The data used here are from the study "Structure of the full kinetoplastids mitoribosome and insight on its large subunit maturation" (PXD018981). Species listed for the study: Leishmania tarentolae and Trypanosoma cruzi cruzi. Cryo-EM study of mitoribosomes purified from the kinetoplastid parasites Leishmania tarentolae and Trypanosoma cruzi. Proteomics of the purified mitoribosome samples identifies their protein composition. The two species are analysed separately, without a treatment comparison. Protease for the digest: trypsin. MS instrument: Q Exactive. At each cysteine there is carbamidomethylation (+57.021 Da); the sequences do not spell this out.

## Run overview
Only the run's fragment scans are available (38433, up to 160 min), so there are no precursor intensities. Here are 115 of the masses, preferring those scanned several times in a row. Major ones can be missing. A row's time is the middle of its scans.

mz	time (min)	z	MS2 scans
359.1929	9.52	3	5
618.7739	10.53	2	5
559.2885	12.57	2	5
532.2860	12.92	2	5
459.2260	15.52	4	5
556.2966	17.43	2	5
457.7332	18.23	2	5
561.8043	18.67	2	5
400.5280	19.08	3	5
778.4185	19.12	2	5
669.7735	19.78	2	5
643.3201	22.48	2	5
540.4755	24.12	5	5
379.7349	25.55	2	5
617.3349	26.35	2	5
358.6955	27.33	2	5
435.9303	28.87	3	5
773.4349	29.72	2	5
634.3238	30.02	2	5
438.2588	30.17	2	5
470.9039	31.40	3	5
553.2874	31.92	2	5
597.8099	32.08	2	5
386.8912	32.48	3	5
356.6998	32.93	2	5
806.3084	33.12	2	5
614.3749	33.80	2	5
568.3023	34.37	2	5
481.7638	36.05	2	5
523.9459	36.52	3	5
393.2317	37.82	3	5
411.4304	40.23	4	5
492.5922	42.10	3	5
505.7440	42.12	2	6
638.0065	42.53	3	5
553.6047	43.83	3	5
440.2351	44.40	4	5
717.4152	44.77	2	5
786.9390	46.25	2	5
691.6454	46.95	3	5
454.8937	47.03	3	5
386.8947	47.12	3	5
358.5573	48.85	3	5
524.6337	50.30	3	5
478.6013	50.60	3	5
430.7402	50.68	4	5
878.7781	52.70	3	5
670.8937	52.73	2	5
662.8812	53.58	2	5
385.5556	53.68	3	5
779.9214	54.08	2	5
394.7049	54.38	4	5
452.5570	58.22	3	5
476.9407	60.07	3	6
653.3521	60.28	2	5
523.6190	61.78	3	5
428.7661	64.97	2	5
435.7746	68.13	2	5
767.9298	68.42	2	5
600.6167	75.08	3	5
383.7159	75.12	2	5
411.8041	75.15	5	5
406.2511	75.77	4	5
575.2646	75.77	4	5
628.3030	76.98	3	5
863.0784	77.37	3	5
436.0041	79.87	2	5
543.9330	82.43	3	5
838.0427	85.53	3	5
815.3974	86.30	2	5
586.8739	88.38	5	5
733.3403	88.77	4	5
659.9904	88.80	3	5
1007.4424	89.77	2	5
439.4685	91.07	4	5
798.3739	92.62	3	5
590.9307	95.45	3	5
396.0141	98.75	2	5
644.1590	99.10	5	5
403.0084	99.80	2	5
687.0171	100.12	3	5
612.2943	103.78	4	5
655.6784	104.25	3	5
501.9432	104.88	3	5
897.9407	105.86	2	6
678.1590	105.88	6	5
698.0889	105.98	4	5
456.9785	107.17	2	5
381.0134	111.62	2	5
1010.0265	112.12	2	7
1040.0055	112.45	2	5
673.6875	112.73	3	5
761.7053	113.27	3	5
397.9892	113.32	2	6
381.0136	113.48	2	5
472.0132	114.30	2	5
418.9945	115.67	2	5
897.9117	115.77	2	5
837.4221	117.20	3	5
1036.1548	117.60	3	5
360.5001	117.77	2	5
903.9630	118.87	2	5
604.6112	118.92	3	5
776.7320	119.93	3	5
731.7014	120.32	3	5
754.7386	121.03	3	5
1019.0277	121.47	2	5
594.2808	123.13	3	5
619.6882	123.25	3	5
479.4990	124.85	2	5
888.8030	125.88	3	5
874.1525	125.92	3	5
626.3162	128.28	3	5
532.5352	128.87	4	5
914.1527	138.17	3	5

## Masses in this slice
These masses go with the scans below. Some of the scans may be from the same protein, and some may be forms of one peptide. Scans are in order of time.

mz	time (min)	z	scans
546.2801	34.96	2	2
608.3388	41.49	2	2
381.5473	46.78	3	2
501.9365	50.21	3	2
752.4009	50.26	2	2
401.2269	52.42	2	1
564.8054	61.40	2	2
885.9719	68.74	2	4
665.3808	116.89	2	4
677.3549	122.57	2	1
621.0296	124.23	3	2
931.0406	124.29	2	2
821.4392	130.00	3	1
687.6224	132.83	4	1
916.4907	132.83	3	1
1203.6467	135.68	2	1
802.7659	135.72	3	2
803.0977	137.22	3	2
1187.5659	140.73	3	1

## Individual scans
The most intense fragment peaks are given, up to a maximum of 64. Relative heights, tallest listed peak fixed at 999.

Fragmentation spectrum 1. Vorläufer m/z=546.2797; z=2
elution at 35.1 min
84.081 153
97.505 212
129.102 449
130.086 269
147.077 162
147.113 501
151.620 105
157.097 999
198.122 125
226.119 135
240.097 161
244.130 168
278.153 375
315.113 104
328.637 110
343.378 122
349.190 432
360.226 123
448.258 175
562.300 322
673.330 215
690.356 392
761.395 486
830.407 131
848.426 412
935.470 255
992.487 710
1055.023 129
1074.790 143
Peptide matches:
1. VGSSAQNVAMK [99%]
Source protein: Putative ATP synthase F1, alpha subunit (C4B63_56g34, A0A2V2V3X2, Trypanosoma cruzi)
Assignments: 147.113 is y1, 278.153 is y2, 349.190 is y3, 448.258 is y4, 562.300 is y5, 690.356 is y6, 761.395 is y7, 848.426 is y8, 935.470 is y9, 992.487 is y10, 157.097 is b2, 244.130 is b3, 130.086 is y1-17, 673.330 is y6-17, 226.119 is b3-18, 129.102 is a2, 84.081 is Imm-K-17

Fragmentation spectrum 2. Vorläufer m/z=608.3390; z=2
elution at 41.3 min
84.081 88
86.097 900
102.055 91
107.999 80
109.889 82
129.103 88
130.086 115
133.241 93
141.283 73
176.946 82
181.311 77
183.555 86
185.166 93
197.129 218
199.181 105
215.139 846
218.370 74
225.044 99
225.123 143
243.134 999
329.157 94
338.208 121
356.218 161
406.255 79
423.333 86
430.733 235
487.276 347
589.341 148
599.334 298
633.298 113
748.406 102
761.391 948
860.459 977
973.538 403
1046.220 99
Peptide matches:
1. ELIVGDRQTGK [90%]
Source protein: Putative ATP synthase F1, alpha subunit (C4B63_56g34, A0A2V2V3X2, Trypanosoma cruzi)
Assignments: 589.341 is y5, 761.391 is y7, 860.459 is y8, 430.733 is y8^2+, 973.538 is y9, 487.276 is y9^2+, 243.134 is b2, 356.218 is b3, 129.103 is y1-18, 130.086 is y1-17, 225.123 is b2-18, 338.208 is b3-18, 102.055 is a1, 215.139 is a2, 599.334 is precursor-18^2+, 329.157 is internal GDR, 84.081 is Imm-K-17, 86.097 is Imm-L/I

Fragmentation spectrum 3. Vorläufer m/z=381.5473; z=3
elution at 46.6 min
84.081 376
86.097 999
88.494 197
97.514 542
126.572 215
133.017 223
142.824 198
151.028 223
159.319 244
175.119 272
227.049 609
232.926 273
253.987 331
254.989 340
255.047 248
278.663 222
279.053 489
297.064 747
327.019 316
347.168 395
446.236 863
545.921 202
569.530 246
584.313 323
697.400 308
Peptide matches:
1. GQRELIVGDR [90%]
Source protein: Putative ATP synthase F1, alpha subunit (C4B63_56g34, A0A2V2V3X2, Trypanosoma cruzi)
Assignments: 175.119 is y1, 347.168 is y3, 446.236 is y4, 584.313 is b5, 697.400 is b6, 86.097 is Imm-L/I

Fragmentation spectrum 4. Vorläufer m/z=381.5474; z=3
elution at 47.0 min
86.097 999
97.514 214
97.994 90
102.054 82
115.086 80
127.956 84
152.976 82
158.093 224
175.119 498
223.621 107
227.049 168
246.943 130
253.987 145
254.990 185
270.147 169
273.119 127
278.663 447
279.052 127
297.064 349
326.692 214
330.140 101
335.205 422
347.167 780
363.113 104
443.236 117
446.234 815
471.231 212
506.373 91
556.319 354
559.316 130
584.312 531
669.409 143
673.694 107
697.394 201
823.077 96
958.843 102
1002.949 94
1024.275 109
The same precursor as scan 3 and at about the same time. The peaks in common include scan 3's b5, b6, y1, y3 and y4.
Peptide matches:
1. GQRELIVGDR [99%]
Source protein: Putative ATP synthase F1, alpha subunit (C4B63_56g34, A0A2V2V3X2, Trypanosoma cruzi)
Assignments: 175.119 is y1, 347.167 is y3, 446.234 is y4, 223.621 is y4^2+, 559.316 is y5, 471.231 is b4, 584.312 is b5, 697.394 is b6, 273.119 is y2-17, 330.140 is y3-17, 158.093 is a2, 443.236 is a4, 556.319 is a5, 86.097 is Imm-L/I, 102.054 is Imm-E

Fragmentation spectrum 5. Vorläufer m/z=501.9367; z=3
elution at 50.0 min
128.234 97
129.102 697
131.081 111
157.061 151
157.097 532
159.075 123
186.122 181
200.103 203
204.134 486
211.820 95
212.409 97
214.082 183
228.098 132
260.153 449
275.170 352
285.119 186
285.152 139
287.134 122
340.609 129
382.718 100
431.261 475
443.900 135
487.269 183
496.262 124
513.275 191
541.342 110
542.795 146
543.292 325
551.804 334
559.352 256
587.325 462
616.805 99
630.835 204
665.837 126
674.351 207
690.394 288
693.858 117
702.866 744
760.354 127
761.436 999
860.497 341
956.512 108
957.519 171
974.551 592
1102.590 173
Against scan 1, the neutral mass is about 412.24 Da heavier. The peaks in common include scan 1's b2. Shifted by that mass: scan 1's y1 to 559.352 (y6 here), y2 to 690.394 (y7 here), y3 to 761.436 (y8 here), y4 to 860.497 (y9 here), y5 to 974.551 (y10 here).
Peptide matches:
1. VGSSAQNVAMKGVAGK [99%]
Source protein: Putative ATP synthase F1, alpha subunit (C4B63_56g34, A0A2V2V3X2, Trypanosoma cruzi)
Assignments: 204.134 is y2, 275.170 is y3, 431.261 is y5, 559.352 is y6, 690.394 is y7, 761.436 is y8, 860.497 is y9, 974.551 is y10, 1102.590 is y11, 551.804 is y11^2+, 587.325 is y12^2+, 630.835 is y13^2+, 674.351 is y14^2+, 702.866 is y15^2+, 157.097 is b2, 186.122 is y2-18, 957.519 is y10-17, 543.292 is y11-17^2+, 665.837 is y14-17^2+, 693.858 is y15-18^2+, 129.102 is a2, 496.262 is precursor-17^3+, 131.081 is internal SA-28, 159.075 is internal SA, 200.103 is internal AQ, 285.152 is internal NVA, 287.134 is internal SAQ

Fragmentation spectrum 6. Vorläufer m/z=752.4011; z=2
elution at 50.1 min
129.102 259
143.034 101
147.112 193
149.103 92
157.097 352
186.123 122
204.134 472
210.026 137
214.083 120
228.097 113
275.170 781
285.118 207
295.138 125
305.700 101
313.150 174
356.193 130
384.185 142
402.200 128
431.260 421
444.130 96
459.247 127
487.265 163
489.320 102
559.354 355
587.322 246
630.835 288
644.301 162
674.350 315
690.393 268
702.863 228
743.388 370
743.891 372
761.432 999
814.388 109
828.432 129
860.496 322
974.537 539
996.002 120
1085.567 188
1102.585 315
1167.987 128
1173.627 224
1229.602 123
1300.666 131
The same neutral mass as scan 5, in a different charge state and at about the same time. The peaks in common include scan 5's y8, y9, y10, y11, y12^2+, y13^2+, y14^2+ and y15^2+.
Peptide matches:
1. VGSSAQNVAMKGVAGK [99%]
Source protein: Putative ATP synthase F1, alpha subunit (C4B63_56g34, A0A2V2V3X2, Trypanosoma cruzi)
Assignments: 147.112 is y1, 204.134 is y2, 275.170 is y3, 431.260 is y5, 559.354 is y6, 690.393 is y7, 761.432 is y8, 860.496 is y9, 974.537 is y10, 1102.585 is y11, 1173.627 is y12, 587.322 is y12^2+, 630.835 is y13^2+, 674.350 is y14^2+, 702.863 is y15^2+, 157.097 is b2, 402.200 is b5, 644.301 is b7, 1300.666 is b14, 186.123 is y2-18, 1085.567 is y11-17, 313.150 is b4-18, 384.185 is b5-18, 129.102 is a2, 743.388 is precursor-18^2+, 743.891 is precursor-17^2+

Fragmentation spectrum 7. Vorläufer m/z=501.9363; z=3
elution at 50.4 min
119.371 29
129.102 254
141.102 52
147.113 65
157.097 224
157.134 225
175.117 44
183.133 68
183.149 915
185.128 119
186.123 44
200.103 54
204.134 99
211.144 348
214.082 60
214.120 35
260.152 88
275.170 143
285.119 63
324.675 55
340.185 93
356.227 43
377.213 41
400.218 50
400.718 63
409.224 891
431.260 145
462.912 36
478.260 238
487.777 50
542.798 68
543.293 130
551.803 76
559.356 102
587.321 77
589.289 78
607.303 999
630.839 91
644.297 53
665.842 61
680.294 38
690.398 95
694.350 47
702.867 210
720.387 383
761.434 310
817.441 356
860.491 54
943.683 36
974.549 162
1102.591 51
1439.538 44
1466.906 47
The same neutral mass as scan 6, at another charge and at about the same time. The peaks in common include that scan's y7, y8, y9, y10, y11, y12^2+, y13^2+ and y15^2+.
Peptide matches:
1. VGSSAQNVAMKGVAGK [99%]
Source protein: Putative ATP synthase F1, alpha subunit (C4B63_56g34, A0A2V2V3X2, Trypanosoma cruzi)
Assignments: 147.113 is y1, 204.134 is y2, 275.170 is y3, 431.260 is y5, 559.356 is y6, 690.398 is y7, 761.434 is y8, 860.491 is y9, 974.549 is y10, 487.777 is y10^2+, 1102.591 is y11, 551.803 is y11^2+, 587.321 is y12^2+, 630.839 is y13^2+, 702.867 is y15^2+, 157.097 is b2, 644.297 is b7, 186.123 is y2-18, 356.227 is y4-18, 543.293 is y11-17^2+, 665.842 is y14-17^2+, 694.350 is y15-17^2+, 129.102 is a2
Likely also present: LAPIETTTR (2+, m/z 501.29): 175.117 is y1, 185.128 is b2, 377.213 is y3, 478.260 is y4, 607.303 is y5, 720.387 is y6, 817.441 is y7

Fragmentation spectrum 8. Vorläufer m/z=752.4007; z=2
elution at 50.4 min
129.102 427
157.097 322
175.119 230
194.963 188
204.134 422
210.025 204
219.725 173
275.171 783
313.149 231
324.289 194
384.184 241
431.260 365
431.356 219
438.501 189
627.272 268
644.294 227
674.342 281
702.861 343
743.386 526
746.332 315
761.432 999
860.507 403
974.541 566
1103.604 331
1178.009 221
Same neutral mass as scan 7, at another charge and at about the same time. Shared peaks include that scan's b7, y2, y3, y5, y8, y9, y10 and y15^2+.
Peptide matches:
1. VGSSAQNVAMKGVAGK [99%]
Source protein: Putative ATP synthase F1, alpha subunit (C4B63_56g34, A0A2V2V3X2, Trypanosoma cruzi)
Assignments: 204.134 is y2, 275.171 is y3, 431.260 is y5, 761.432 is y8, 860.507 is y9, 974.541 is y10, 702.861 is y15^2+, 157.097 is b2, 644.294 is b7, 313.149 is b4-18, 384.184 is b5-18, 627.272 is b7-17, 129.102 is a2, 743.386 is precursor-18^2+

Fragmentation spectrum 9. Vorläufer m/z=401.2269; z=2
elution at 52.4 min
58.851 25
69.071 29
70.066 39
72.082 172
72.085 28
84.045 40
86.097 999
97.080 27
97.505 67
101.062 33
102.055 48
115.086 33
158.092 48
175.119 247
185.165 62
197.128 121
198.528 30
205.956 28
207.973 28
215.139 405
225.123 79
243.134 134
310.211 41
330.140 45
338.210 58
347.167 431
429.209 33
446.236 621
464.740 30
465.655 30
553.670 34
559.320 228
Relative to scan 3, this peptide measures about 341.18 Da lighter. Shared peaks include scan 3's y1, y3 and y4. Shifted by that mass: that scan's b5 to 243.134 (b2 here).
Peptide matches:
1. ELIVGDR [95%]
Source protein: Putative ATP synthase F1, alpha subunit (C4B63_56g34, A0A2V2V3X2, Trypanosoma cruzi)
Assignments: 175.119 is y1, 347.167 is y3, 446.236 is y4, 559.320 is y5, 243.134 is b2, 158.092 is y1-17, 330.140 is y3-17, 429.209 is y4-17, 225.123 is b2-18, 338.210 is b3-18, 102.055 is a1, 215.139 is a2, 72.082 is Imm-V, 84.045 is Imm-E-18, 86.097 is Imm-L/I

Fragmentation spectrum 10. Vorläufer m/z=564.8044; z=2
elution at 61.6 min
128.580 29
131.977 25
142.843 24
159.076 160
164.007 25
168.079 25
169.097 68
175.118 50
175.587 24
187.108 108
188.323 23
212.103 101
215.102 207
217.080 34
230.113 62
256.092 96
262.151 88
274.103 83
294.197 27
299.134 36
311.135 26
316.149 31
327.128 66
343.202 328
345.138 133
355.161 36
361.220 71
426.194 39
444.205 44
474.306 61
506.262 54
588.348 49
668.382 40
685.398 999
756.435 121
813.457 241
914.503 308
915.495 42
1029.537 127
Peptide matches:
1. VDTGAPNIVSR [99%]
Source protein: Putative ATP synthase F1, alpha subunit (C4B63_56g34, A0A2V2V3X2, Trypanosoma cruzi)
Assignments: 175.118 is y1, 262.151 is y2, 361.220 is y3, 474.306 is y4, 588.348 is y5, 685.398 is y6, 343.202 is y6^2+, 756.435 is y7, 813.457 is y8, 914.503 is y9, 1029.537 is y10, 215.102 is b2, 316.149 is b3, 444.205 is b5, 506.262 is y10-18^2+, 355.161 is b4-18, 426.194 is b5-18, 187.108 is a2, 159.076 is internal TG, 169.097 is internal AP, 212.103 is internal PN, 217.080 is internal DT, 230.113 is internal TGA, 256.092 is internal DTG-18, 274.103 is internal DTG, 345.138 is internal DTGA

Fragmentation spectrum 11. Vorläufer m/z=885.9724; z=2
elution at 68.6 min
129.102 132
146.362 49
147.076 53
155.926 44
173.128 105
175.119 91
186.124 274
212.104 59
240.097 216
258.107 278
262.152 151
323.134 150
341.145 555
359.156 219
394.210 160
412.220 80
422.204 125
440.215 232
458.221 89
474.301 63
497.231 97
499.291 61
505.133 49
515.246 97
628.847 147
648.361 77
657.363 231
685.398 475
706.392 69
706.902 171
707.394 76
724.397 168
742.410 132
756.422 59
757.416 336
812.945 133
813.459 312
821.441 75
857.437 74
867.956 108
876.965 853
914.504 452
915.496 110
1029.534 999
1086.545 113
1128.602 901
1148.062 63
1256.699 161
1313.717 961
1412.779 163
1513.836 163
Against scan 10, the neutral mass is about 642.34 Da heavier. The peaks in common include scan 10's y1, y2, y4, y6, y8, y9 and y10. Moved by the same mass: scan 10's b2 to 857.437 (b8 here), b5 to 1086.545 (b11 here).
Peptide matches:
1. EQTVGKVDTGAPNIVSR [99%]
Source protein: Putative ATP synthase F1, alpha subunit (C4B63_56g34, A0A2V2V3X2, Trypanosoma cruzi)
Assignments: 175.119 is y1, 262.152 is y2, 474.301 is y4, 685.398 is y6, 813.459 is y8, 914.504 is y9, 1029.534 is y10, 1128.602 is y11, 1256.699 is y12, 628.847 is y12^2+, 1313.717 is y13, 657.363 is y13^2+, 1412.779 is y14, 706.902 is y14^2+, 1513.836 is y15, 757.416 is y15^2+, 821.441 is y16^2+, 258.107 is b2, 359.156 is b3, 458.221 is b4, 515.246 is b5, 742.410 is b7, 857.437 is b8, 1086.545 is b11, 648.361 is y13-18^2+, 812.945 is y16-17^2+, 240.097 is b2-18, 341.145 is b3-18, 440.215 is b4-18, 497.231 is b5-18, 724.397 is b7-18, 876.965 is precursor-18^2+, 186.124 is internal GK, 212.104 is internal PN

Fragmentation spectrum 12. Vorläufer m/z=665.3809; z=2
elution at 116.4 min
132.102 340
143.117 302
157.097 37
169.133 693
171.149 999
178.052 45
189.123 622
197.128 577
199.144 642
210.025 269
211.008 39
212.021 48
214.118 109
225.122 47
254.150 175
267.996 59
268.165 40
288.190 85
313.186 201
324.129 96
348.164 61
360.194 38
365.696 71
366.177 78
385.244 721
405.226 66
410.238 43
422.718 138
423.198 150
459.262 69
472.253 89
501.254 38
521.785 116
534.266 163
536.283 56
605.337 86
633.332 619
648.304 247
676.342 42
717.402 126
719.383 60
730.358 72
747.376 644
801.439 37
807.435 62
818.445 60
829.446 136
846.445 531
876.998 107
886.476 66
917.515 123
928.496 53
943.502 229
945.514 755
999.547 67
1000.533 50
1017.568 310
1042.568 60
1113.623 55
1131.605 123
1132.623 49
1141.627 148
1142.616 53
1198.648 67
Peptide matches:
1. VVNPLGHEVPVGL [99%]
Source protein: Putative ATP synthase F1, alpha subunit (C4B63_56g34, A0A2V2V3X2, Trypanosoma cruzi)
Assignments: 132.102 is y1, 189.123 is y2, 288.190 is y3, 385.244 is y4, 807.435 is y8, 1017.568 is y10, 1131.605 is y11, 199.144 is b2, 313.186 is b3, 410.238 is b4, 717.402 is b7, 846.445 is b8, 945.514 is b9, 1042.568 is b10, 521.785 is b10^2+, 1141.627 is b11, 1198.648 is b12, 999.547 is y10-18, 928.496 is b9-17, 171.149 is a2, 818.445 is a8, 917.515 is a9, 157.097 is internal VG, 169.133 is internal VP-28, 197.128 is internal VP, 214.118 is internal VN, 254.150 is internal PVG, 268.165 is internal PLG, 324.129 is internal GHE, 348.164 is internal HEV-18, 366.177 is internal HEV, 405.226 is internal PLGH, 423.198 is internal GHEV, 534.266 is internal PLGHE, 633.332 is internal PLGHEV

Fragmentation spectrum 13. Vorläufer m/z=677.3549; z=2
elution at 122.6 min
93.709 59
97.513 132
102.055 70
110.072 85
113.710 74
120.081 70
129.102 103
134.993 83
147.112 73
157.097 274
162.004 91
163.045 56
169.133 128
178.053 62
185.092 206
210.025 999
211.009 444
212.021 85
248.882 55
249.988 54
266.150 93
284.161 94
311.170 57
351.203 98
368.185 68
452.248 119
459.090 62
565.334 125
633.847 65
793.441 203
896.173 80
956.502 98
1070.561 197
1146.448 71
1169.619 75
Peptide matches:
1. SPVNYN(deam)LLTGFK [95%]
Source protein: Putative ATP synthase F1, alpha subunit (C4B63_56g34, A0A2V2V3X2, Trypanosoma cruzi)
Assignments: 147.112 is y1, 351.203 is y3, 452.248 is y4, 565.334 is y5, 793.441 is y7, 956.502 is y8, 1070.561 is y9, 1169.619 is y10, 633.847 is y11^2+, 185.092 is b2, 284.161 is b3, 129.102 is y1-18, 266.150 is b3-18, 157.097 is a2, 311.170 is internal PVN, 120.081 is Imm-F

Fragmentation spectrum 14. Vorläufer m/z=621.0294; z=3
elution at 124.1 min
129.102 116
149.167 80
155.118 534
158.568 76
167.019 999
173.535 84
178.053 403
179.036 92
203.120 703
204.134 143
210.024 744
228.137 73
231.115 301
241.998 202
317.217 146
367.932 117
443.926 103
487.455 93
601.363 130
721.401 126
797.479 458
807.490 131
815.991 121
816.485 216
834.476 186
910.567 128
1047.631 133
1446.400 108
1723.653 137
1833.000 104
Peptide matches:
1. VMATGQLLHIPVGAGVLGK [90%]
Source protein: Putative ATP synthase F1, alpha subunit (C4B63_56g34, A0A2V2V3X2, Trypanosoma cruzi)
Assignments: 204.134 is y2, 317.217 is y3, 601.363 is y7, 797.479 is y9, 910.567 is y10, 1047.631 is y11, 231.115 is b2, 129.102 is y1-18, 203.120 is a2

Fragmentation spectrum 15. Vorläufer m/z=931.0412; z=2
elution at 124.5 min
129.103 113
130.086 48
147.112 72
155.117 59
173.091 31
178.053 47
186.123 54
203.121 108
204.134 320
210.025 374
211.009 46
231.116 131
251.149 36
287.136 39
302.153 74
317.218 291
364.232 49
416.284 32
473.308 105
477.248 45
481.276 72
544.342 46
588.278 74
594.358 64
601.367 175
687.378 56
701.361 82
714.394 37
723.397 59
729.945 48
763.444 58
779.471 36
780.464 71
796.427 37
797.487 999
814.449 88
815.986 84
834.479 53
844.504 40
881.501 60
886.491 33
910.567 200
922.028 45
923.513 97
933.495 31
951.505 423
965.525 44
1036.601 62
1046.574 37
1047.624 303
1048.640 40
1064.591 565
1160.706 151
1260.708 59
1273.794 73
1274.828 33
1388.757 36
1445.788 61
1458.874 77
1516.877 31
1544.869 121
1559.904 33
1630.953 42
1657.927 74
Same neutral mass as scan 14, in a different charge state and at about the same time. Recurring here: scan 14's b2, y2, y3, y7, y9, y10 and y11.
Peptide matches:
1. VMATGQLLHIPVGAGVLGK [99%]
Source protein: Putative ATP synthase F1, alpha subunit (C4B63_56g34, A0A2V2V3X2, Trypanosoma cruzi)
Assignments: 147.112 is y1, 204.134 is y2, 317.218 is y3, 416.284 is y4, 473.308 is y5, 544.342 is y6, 601.367 is y7, 797.487 is y9, 910.567 is y10, 1047.624 is y11, 1160.706 is y12, 1273.794 is y13, 1458.874 is y15, 729.945 is y15^2+, 1559.904 is y16, 780.464 is y16^2+, 1630.953 is y17, 815.986 is y17^2+, 881.501 is y18^2+, 231.116 is b2, 302.153 is b3, 588.278 is b6, 701.361 is b7, 814.449 is b8, 951.505 is b9, 1064.591 is b10, 1260.708 is b12, 1388.757 is b14, 1445.788 is b15, 723.397 is b15^2+, 1544.869 is b16, 1657.927 is b17, 129.103 is y1-18, 130.086 is y1-17, 186.123 is y2-18, 796.427 is b8-18, 933.495 is b9-18, 1046.574 is b10-18, 714.394 is b15-18^2+, 203.121 is a2, 923.513 is a9, 922.028 is precursor-18^2+, 173.091 is internal AT, 251.149 is internal LH, 287.136 is internal TGQ, 364.232 is internal LLH, 481.276 is internal PVGAGV

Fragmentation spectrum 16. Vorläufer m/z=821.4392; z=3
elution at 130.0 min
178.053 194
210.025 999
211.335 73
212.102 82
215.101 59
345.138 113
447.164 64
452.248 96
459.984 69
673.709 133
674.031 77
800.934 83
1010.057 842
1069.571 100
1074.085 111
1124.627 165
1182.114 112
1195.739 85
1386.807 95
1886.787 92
Peptide matches:
1. VDTGAPNIVSRSPVNYNLLTGFK [90%]
Source protein: Putative ATP synthase F1, alpha subunit (C4B63_56g34, A0A2V2V3X2, Trypanosoma cruzi)
Assignments: 452.248 is y4, 1069.571 is y9, 1010.057 is y18^2+, 1074.085 is y20^2+, 1124.627 is y21^2+, 1182.114 is y22^2+, 215.101 is b2, 212.102 is internal PN, 345.138 is internal DTGA

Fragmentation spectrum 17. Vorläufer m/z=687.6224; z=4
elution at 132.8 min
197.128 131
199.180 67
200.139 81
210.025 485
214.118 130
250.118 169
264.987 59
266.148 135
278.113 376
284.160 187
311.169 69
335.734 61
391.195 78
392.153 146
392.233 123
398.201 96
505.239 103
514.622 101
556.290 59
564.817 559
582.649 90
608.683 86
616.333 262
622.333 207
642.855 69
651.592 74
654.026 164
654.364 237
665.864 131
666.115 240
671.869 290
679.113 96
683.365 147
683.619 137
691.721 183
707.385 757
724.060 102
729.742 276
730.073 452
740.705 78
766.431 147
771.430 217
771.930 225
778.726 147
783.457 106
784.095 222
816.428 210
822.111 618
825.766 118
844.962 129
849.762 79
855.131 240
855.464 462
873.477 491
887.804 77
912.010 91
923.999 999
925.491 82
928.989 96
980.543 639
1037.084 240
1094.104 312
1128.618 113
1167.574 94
Peptide matches:
1. SPVNYNLLTGFKAVDTMIPIGRGQR [99%]
Source protein: Putative ATP synthase F1, alpha subunit (C4B63_56g34, A0A2V2V3X2, Trypanosoma cruzi)
Assignments: 783.457 is y7, 392.233 is y7^2+, 1128.618 is y10, 564.817 is y10^2+, 622.333 is y11^2+, 671.869 is y12^2+, 707.385 is y13^2+, 771.430 is y14^2+, 514.622 is y14^3+, 844.962 is y15^2+, 873.477 is y16^2+, 582.649 is y16^3+, 923.999 is y17^2+, 616.333 is y17^3+, 980.543 is y18^2+, 654.026 is y18^3+, 1037.084 is y19^2+, 691.721 is y19^3+, 1094.104 is y20^2+, 729.742 is y20^3+, 784.095 is y21^3+, 822.111 is y22^3+, 855.131 is y23^3+, 665.864 is y24^4+, 284.160 is b3, 398.201 is b4, 556.290 is y5-17, 766.431 is y7-17, 266.148 is b3-18, 683.365 is precursor-17^4+, 197.128 is internal PV, 200.139 is internal KA, 214.118 is internal VN, 250.118 is internal NY-28, 278.113 is internal NY, 311.169 is internal PVN, 391.195 is internal YNL, 392.153 is internal NYN, 505.239 is internal NYNL, 654.364 is y18^3+ isotope, 666.115 is y24^4+ isotope, 683.619 is precursor-17^4+ isotope, 730.073 is y20^3+ isotope, 771.930 is y14^2+ isotope, 855.464 is y23^3+ isotope

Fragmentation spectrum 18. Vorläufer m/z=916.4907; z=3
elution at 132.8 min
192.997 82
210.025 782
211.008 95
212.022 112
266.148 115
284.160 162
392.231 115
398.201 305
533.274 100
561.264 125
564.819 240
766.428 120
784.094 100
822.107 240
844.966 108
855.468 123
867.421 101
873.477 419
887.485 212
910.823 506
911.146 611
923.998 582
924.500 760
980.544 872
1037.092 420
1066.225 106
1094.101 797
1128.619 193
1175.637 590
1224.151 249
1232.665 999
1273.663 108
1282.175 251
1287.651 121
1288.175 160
Same neutral mass as scan 17, in a different charge state and at about the same time. Shared peaks include scan 17's y10^2+, y15^2+, y16^2+, y17^2+, y18^2+, y19^2+, y20^2+ and y22^3+.
Peptide matches:
1. SPVNYNLLTGFKAVDTMIPIGRGQR [90%]
Source protein: Putative ATP synthase F1, alpha subunit (C4B63_56g34, A0A2V2V3X2, Trypanosoma cruzi)
Assignments: 392.231 is y7^2+, 1128.619 is y10, 564.819 is y10^2+, 844.966 is y15^2+, 873.477 is y16^2+, 923.998 is y17^2+, 980.544 is y18^2+, 1037.092 is y19^2+, 1094.101 is y20^2+, 1175.637 is y21^2+, 1232.665 is y22^2+, 822.107 is y22^3+, 1282.175 is y23^2+, 887.485 is y24^3+, 284.160 is b3, 398.201 is b4, 561.264 is b5, 766.428 is y7-17, 1224.151 is y22-17^2+, 1273.663 is y23-17^2+, 266.148 is b3-18, 533.274 is a5, 910.823 is precursor-17^3+, 924.500 is y17^2+ isotope

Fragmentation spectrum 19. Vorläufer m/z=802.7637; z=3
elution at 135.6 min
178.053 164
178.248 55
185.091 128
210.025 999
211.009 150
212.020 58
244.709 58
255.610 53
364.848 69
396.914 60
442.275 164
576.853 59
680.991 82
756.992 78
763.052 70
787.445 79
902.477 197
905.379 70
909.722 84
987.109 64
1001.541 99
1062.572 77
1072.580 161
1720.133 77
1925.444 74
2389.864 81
Peptide matches:
1. SPVNYNLLTGFKAVDTMIPIGR [90%]
Source protein: Putative ATP synthase F1, alpha subunit (C4B63_56g34, A0A2V2V3X2, Trypanosoma cruzi)
Assignments: 442.275 is y4, 787.445 is y7, 902.477 is y8, 1001.541 is y9, 1072.580 is y10, 185.091 is b2

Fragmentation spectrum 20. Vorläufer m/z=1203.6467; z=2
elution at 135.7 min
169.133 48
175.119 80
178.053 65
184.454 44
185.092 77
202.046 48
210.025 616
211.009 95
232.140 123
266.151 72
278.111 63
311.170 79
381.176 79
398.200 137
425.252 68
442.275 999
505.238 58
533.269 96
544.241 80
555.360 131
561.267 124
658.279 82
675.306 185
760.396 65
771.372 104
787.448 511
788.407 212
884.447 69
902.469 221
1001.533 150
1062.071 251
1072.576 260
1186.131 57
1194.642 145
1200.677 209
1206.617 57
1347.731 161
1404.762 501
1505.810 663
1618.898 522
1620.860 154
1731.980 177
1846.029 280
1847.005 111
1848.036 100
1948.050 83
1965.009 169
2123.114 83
Same neutral mass as scan 19, in a different charge state and at about the same time. Recurring here: that scan's b2, y4, y7, y8, y9 and y10.
Peptide matches:
1. SPVNYNLLTGFKAVDTMIPIGR [99%]
Source protein: Putative ATP synthase F1, alpha subunit (C4B63_56g34, A0A2V2V3X2, Trypanosoma cruzi)
Assignments: 175.119 is y1, 232.140 is y2, 442.275 is y4, 555.360 is y5, 787.448 is y7, 902.469 is y8, 1001.533 is y9, 1072.576 is y10, 1200.677 is y11, 1347.731 is y12, 1404.762 is y13, 1505.810 is y14, 1618.898 is y15, 1731.980 is y16, 1846.029 is y17, 2123.114 is y19, 1062.071 is y19^2+, 185.092 is b2, 398.200 is b4, 561.267 is b5, 675.306 is b6, 1206.617 is b11, 1965.009 is b18, 425.252 is y4-17, 266.151 is b3-18, 381.176 is b4-17, 544.241 is b5-17, 658.279 is b6-17, 771.372 is b7-17, 884.447 is b8-17, 533.269 is a5, 1194.642 is precursor-18^2+, 278.111 is internal NY, 311.170 is internal PVN, 505.238 is internal NYNL

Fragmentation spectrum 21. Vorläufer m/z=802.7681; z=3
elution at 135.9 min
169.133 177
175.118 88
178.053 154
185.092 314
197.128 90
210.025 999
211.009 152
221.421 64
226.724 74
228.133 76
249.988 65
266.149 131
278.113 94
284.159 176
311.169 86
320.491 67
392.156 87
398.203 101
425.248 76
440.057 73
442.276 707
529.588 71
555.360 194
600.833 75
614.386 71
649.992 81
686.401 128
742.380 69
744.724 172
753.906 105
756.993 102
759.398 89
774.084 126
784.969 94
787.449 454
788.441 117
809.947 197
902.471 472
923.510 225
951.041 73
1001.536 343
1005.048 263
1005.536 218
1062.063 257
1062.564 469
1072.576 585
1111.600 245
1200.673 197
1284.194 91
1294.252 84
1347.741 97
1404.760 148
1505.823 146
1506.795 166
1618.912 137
The same neutral mass as scan 20, at another charge and at about the same time. The peaks in common include scan 20's y9, y10, y11, y12, y13, y14, y15 and y19^2+.
Peptide matches:
1. SPVNYNLLTGFKAVDTMIPIGR [99%]
Source protein: Putative ATP synthase F1, alpha subunit (C4B63_56g34, A0A2V2V3X2, Trypanosoma cruzi)
Assignments: 175.118 is y1, 442.276 is y4, 555.360 is y5, 686.401 is y6, 787.449 is y7, 902.471 is y8, 1001.536 is y9, 1072.576 is y10, 1200.673 is y11, 600.833 is y11^2+, 1347.741 is y12, 1404.760 is y13, 1505.823 is y14, 1618.912 is y15, 809.947 is y15^2+, 923.510 is y17^2+, 1005.048 is y18^2+, 1062.063 is y19^2+, 1111.600 is y20^2+, 185.092 is b2, 284.159 is b3, 398.203 is b4, 425.248 is y4-17, 266.149 is b3-18, 169.133 is internal PV-28, 197.128 is internal PV, 228.133 is internal NL, 278.113 is internal NY, 311.169 is internal PVN, 392.156 is internal NYN, 1062.564 is y19^2+ isotope

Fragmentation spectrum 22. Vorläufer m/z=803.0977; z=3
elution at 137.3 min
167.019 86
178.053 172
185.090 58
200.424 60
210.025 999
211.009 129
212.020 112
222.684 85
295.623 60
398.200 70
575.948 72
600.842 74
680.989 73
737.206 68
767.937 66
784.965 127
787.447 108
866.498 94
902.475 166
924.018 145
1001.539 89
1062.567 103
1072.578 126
Against scan 21, this peptide measures about 0.99 Da heavier. The peaks in common include scan 21's b2, b4, y7, y9, y10 and y11^2+. Shifted by that mass, divided by the ion's charge: scan 21's y17^2+ to 924.018, y19^2+ to 1062.567.
Peptide matches:
1. SPVNYN(deam)LLTGFKAVDTMIPIGR [70%]
2. SPVN(deam)YNLLTGFKAVDTMIPIGR [5%]
3. SPVNYNLLTGFKAVDTMIPIGR via the M+1 peak [5%]
Source protein: Putative ATP synthase F1, alpha subunit (C4B63_56g34, A0A2V2V3X2, Trypanosoma cruzi)
Assignments (best match): 787.447 is y7, 1001.539 is y9, 1072.578 is y10, 600.842 is y11^2+, 866.498 is y16^2+, 924.018 is y17^2+, 1062.567 is y19^2+, 185.090 is b2, 398.200 is b4, 902.475 is b8

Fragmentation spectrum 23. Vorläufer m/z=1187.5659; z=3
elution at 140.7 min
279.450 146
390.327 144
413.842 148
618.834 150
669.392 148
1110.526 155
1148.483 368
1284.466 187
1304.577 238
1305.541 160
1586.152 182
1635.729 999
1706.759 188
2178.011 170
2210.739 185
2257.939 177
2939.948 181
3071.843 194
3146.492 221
Peptide matches:
1. YTTVMAATAAEPAGLQYLAPYAGVTMGEYFMNR via the M+2 peak [60%]
Source protein: Putative ATP synthase F1, alpha subunit (C4B63_56g34, A0A2V2V3X2, Trypanosoma cruzi), if the peptide is right
Assignments: 1148.483 is y9, 1304.577 is y11, 1635.729 is y14, 1706.759 is y15, 1110.526 is b11

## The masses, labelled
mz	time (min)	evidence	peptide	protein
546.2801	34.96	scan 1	VGSSAQNVAMK	Putative ATP synthase F1, alpha subunit (A0A2V2V3X2)
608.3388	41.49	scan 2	ELIVGDRQTGK	Putative ATP synthase F1, alpha subunit (A0A2V2V3X2)
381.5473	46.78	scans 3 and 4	GQRELIVGDR	Putative ATP synthase F1, alpha subunit (A0A2V2V3X2)
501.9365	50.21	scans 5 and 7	VGSSAQNVAMKGVAGK	Putative ATP synthase F1, alpha subunit (A0A2V2V3X2)
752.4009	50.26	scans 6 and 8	VGSSAQNVAMKGVAGK	Putative ATP synthase F1, alpha subunit (A0A2V2V3X2)
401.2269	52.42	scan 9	ELIVGDR	Putative ATP synthase F1, alpha subunit (A0A2V2V3X2)
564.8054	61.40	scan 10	VDTGAPNIVSR	Putative ATP synthase F1, alpha subunit (A0A2V2V3X2)
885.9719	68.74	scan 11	EQTVGKVDTGAPNIVSR	Putative ATP synthase F1, alpha subunit (A0A2V2V3X2)
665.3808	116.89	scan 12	VVNPLGHEVPVGL	Putative ATP synthase F1, alpha subunit (A0A2V2V3X2)
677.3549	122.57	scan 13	SPVNYN(deam)LLTGFK	Putative ATP synthase F1, alpha subunit (A0A2V2V3X2)
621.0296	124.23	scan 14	VMATGQLLHIPVGAGVLGK	Putative ATP synthase F1, alpha subunit (A0A2V2V3X2)
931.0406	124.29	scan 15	VMATGQLLHIPVGAGVLGK	Putative ATP synthase F1, alpha subunit (A0A2V2V3X2)
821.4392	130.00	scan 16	VDTGAPNIVSRSPVNYNLLTGFK	Putative ATP synthase F1, alpha subunit (A0A2V2V3X2)
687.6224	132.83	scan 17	SPVNYNLLTGFKAVDTMIPIGRGQR	Putative ATP synthase F1, alpha subunit (A0A2V2V3X2)
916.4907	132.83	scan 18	SPVNYNLLTGFKAVDTMIPIGRGQR	Putative ATP synthase F1, alpha subunit (A0A2V2V3X2)
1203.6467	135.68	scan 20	SPVNYNLLTGFKAVDTMIPIGR	Putative ATP synthase F1, alpha subunit (A0A2V2V3X2)
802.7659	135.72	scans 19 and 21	SPVNYNLLTGFKAVDTMIPIGR	Putative ATP synthase F1, alpha subunit (A0A2V2V3X2)
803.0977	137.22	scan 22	SPVNYN(deam)LLTGFKAVDTMIPIGR (modification uncertain)	Putative ATP synthase F1, alpha subunit (A0A2V2V3X2)
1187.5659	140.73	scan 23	YTTVMAATAAEPAGLQYLAPYAGVTMGEYFMNR via the M+2 peak (uncertain)	Putative ATP synthase F1, alpha subunit (A0A2V2V3X2), if the peptide is right

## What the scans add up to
- Scans 1, 2, 3, 4, 5, 6, 7, 8, 9, 10, 11, 12, 13, 14, 15, 16, 17, 18, 19, 20, 21 and 22: 13 peptides of Putative ATP synthase F1, alpha subunit (C4B63_56g34, A0A2V2V3X2, Trypanosoma cruzi). These scans cover residues 114-145, 154-206 and 405-420 of its 578 residues. Scan 23 may belong here too.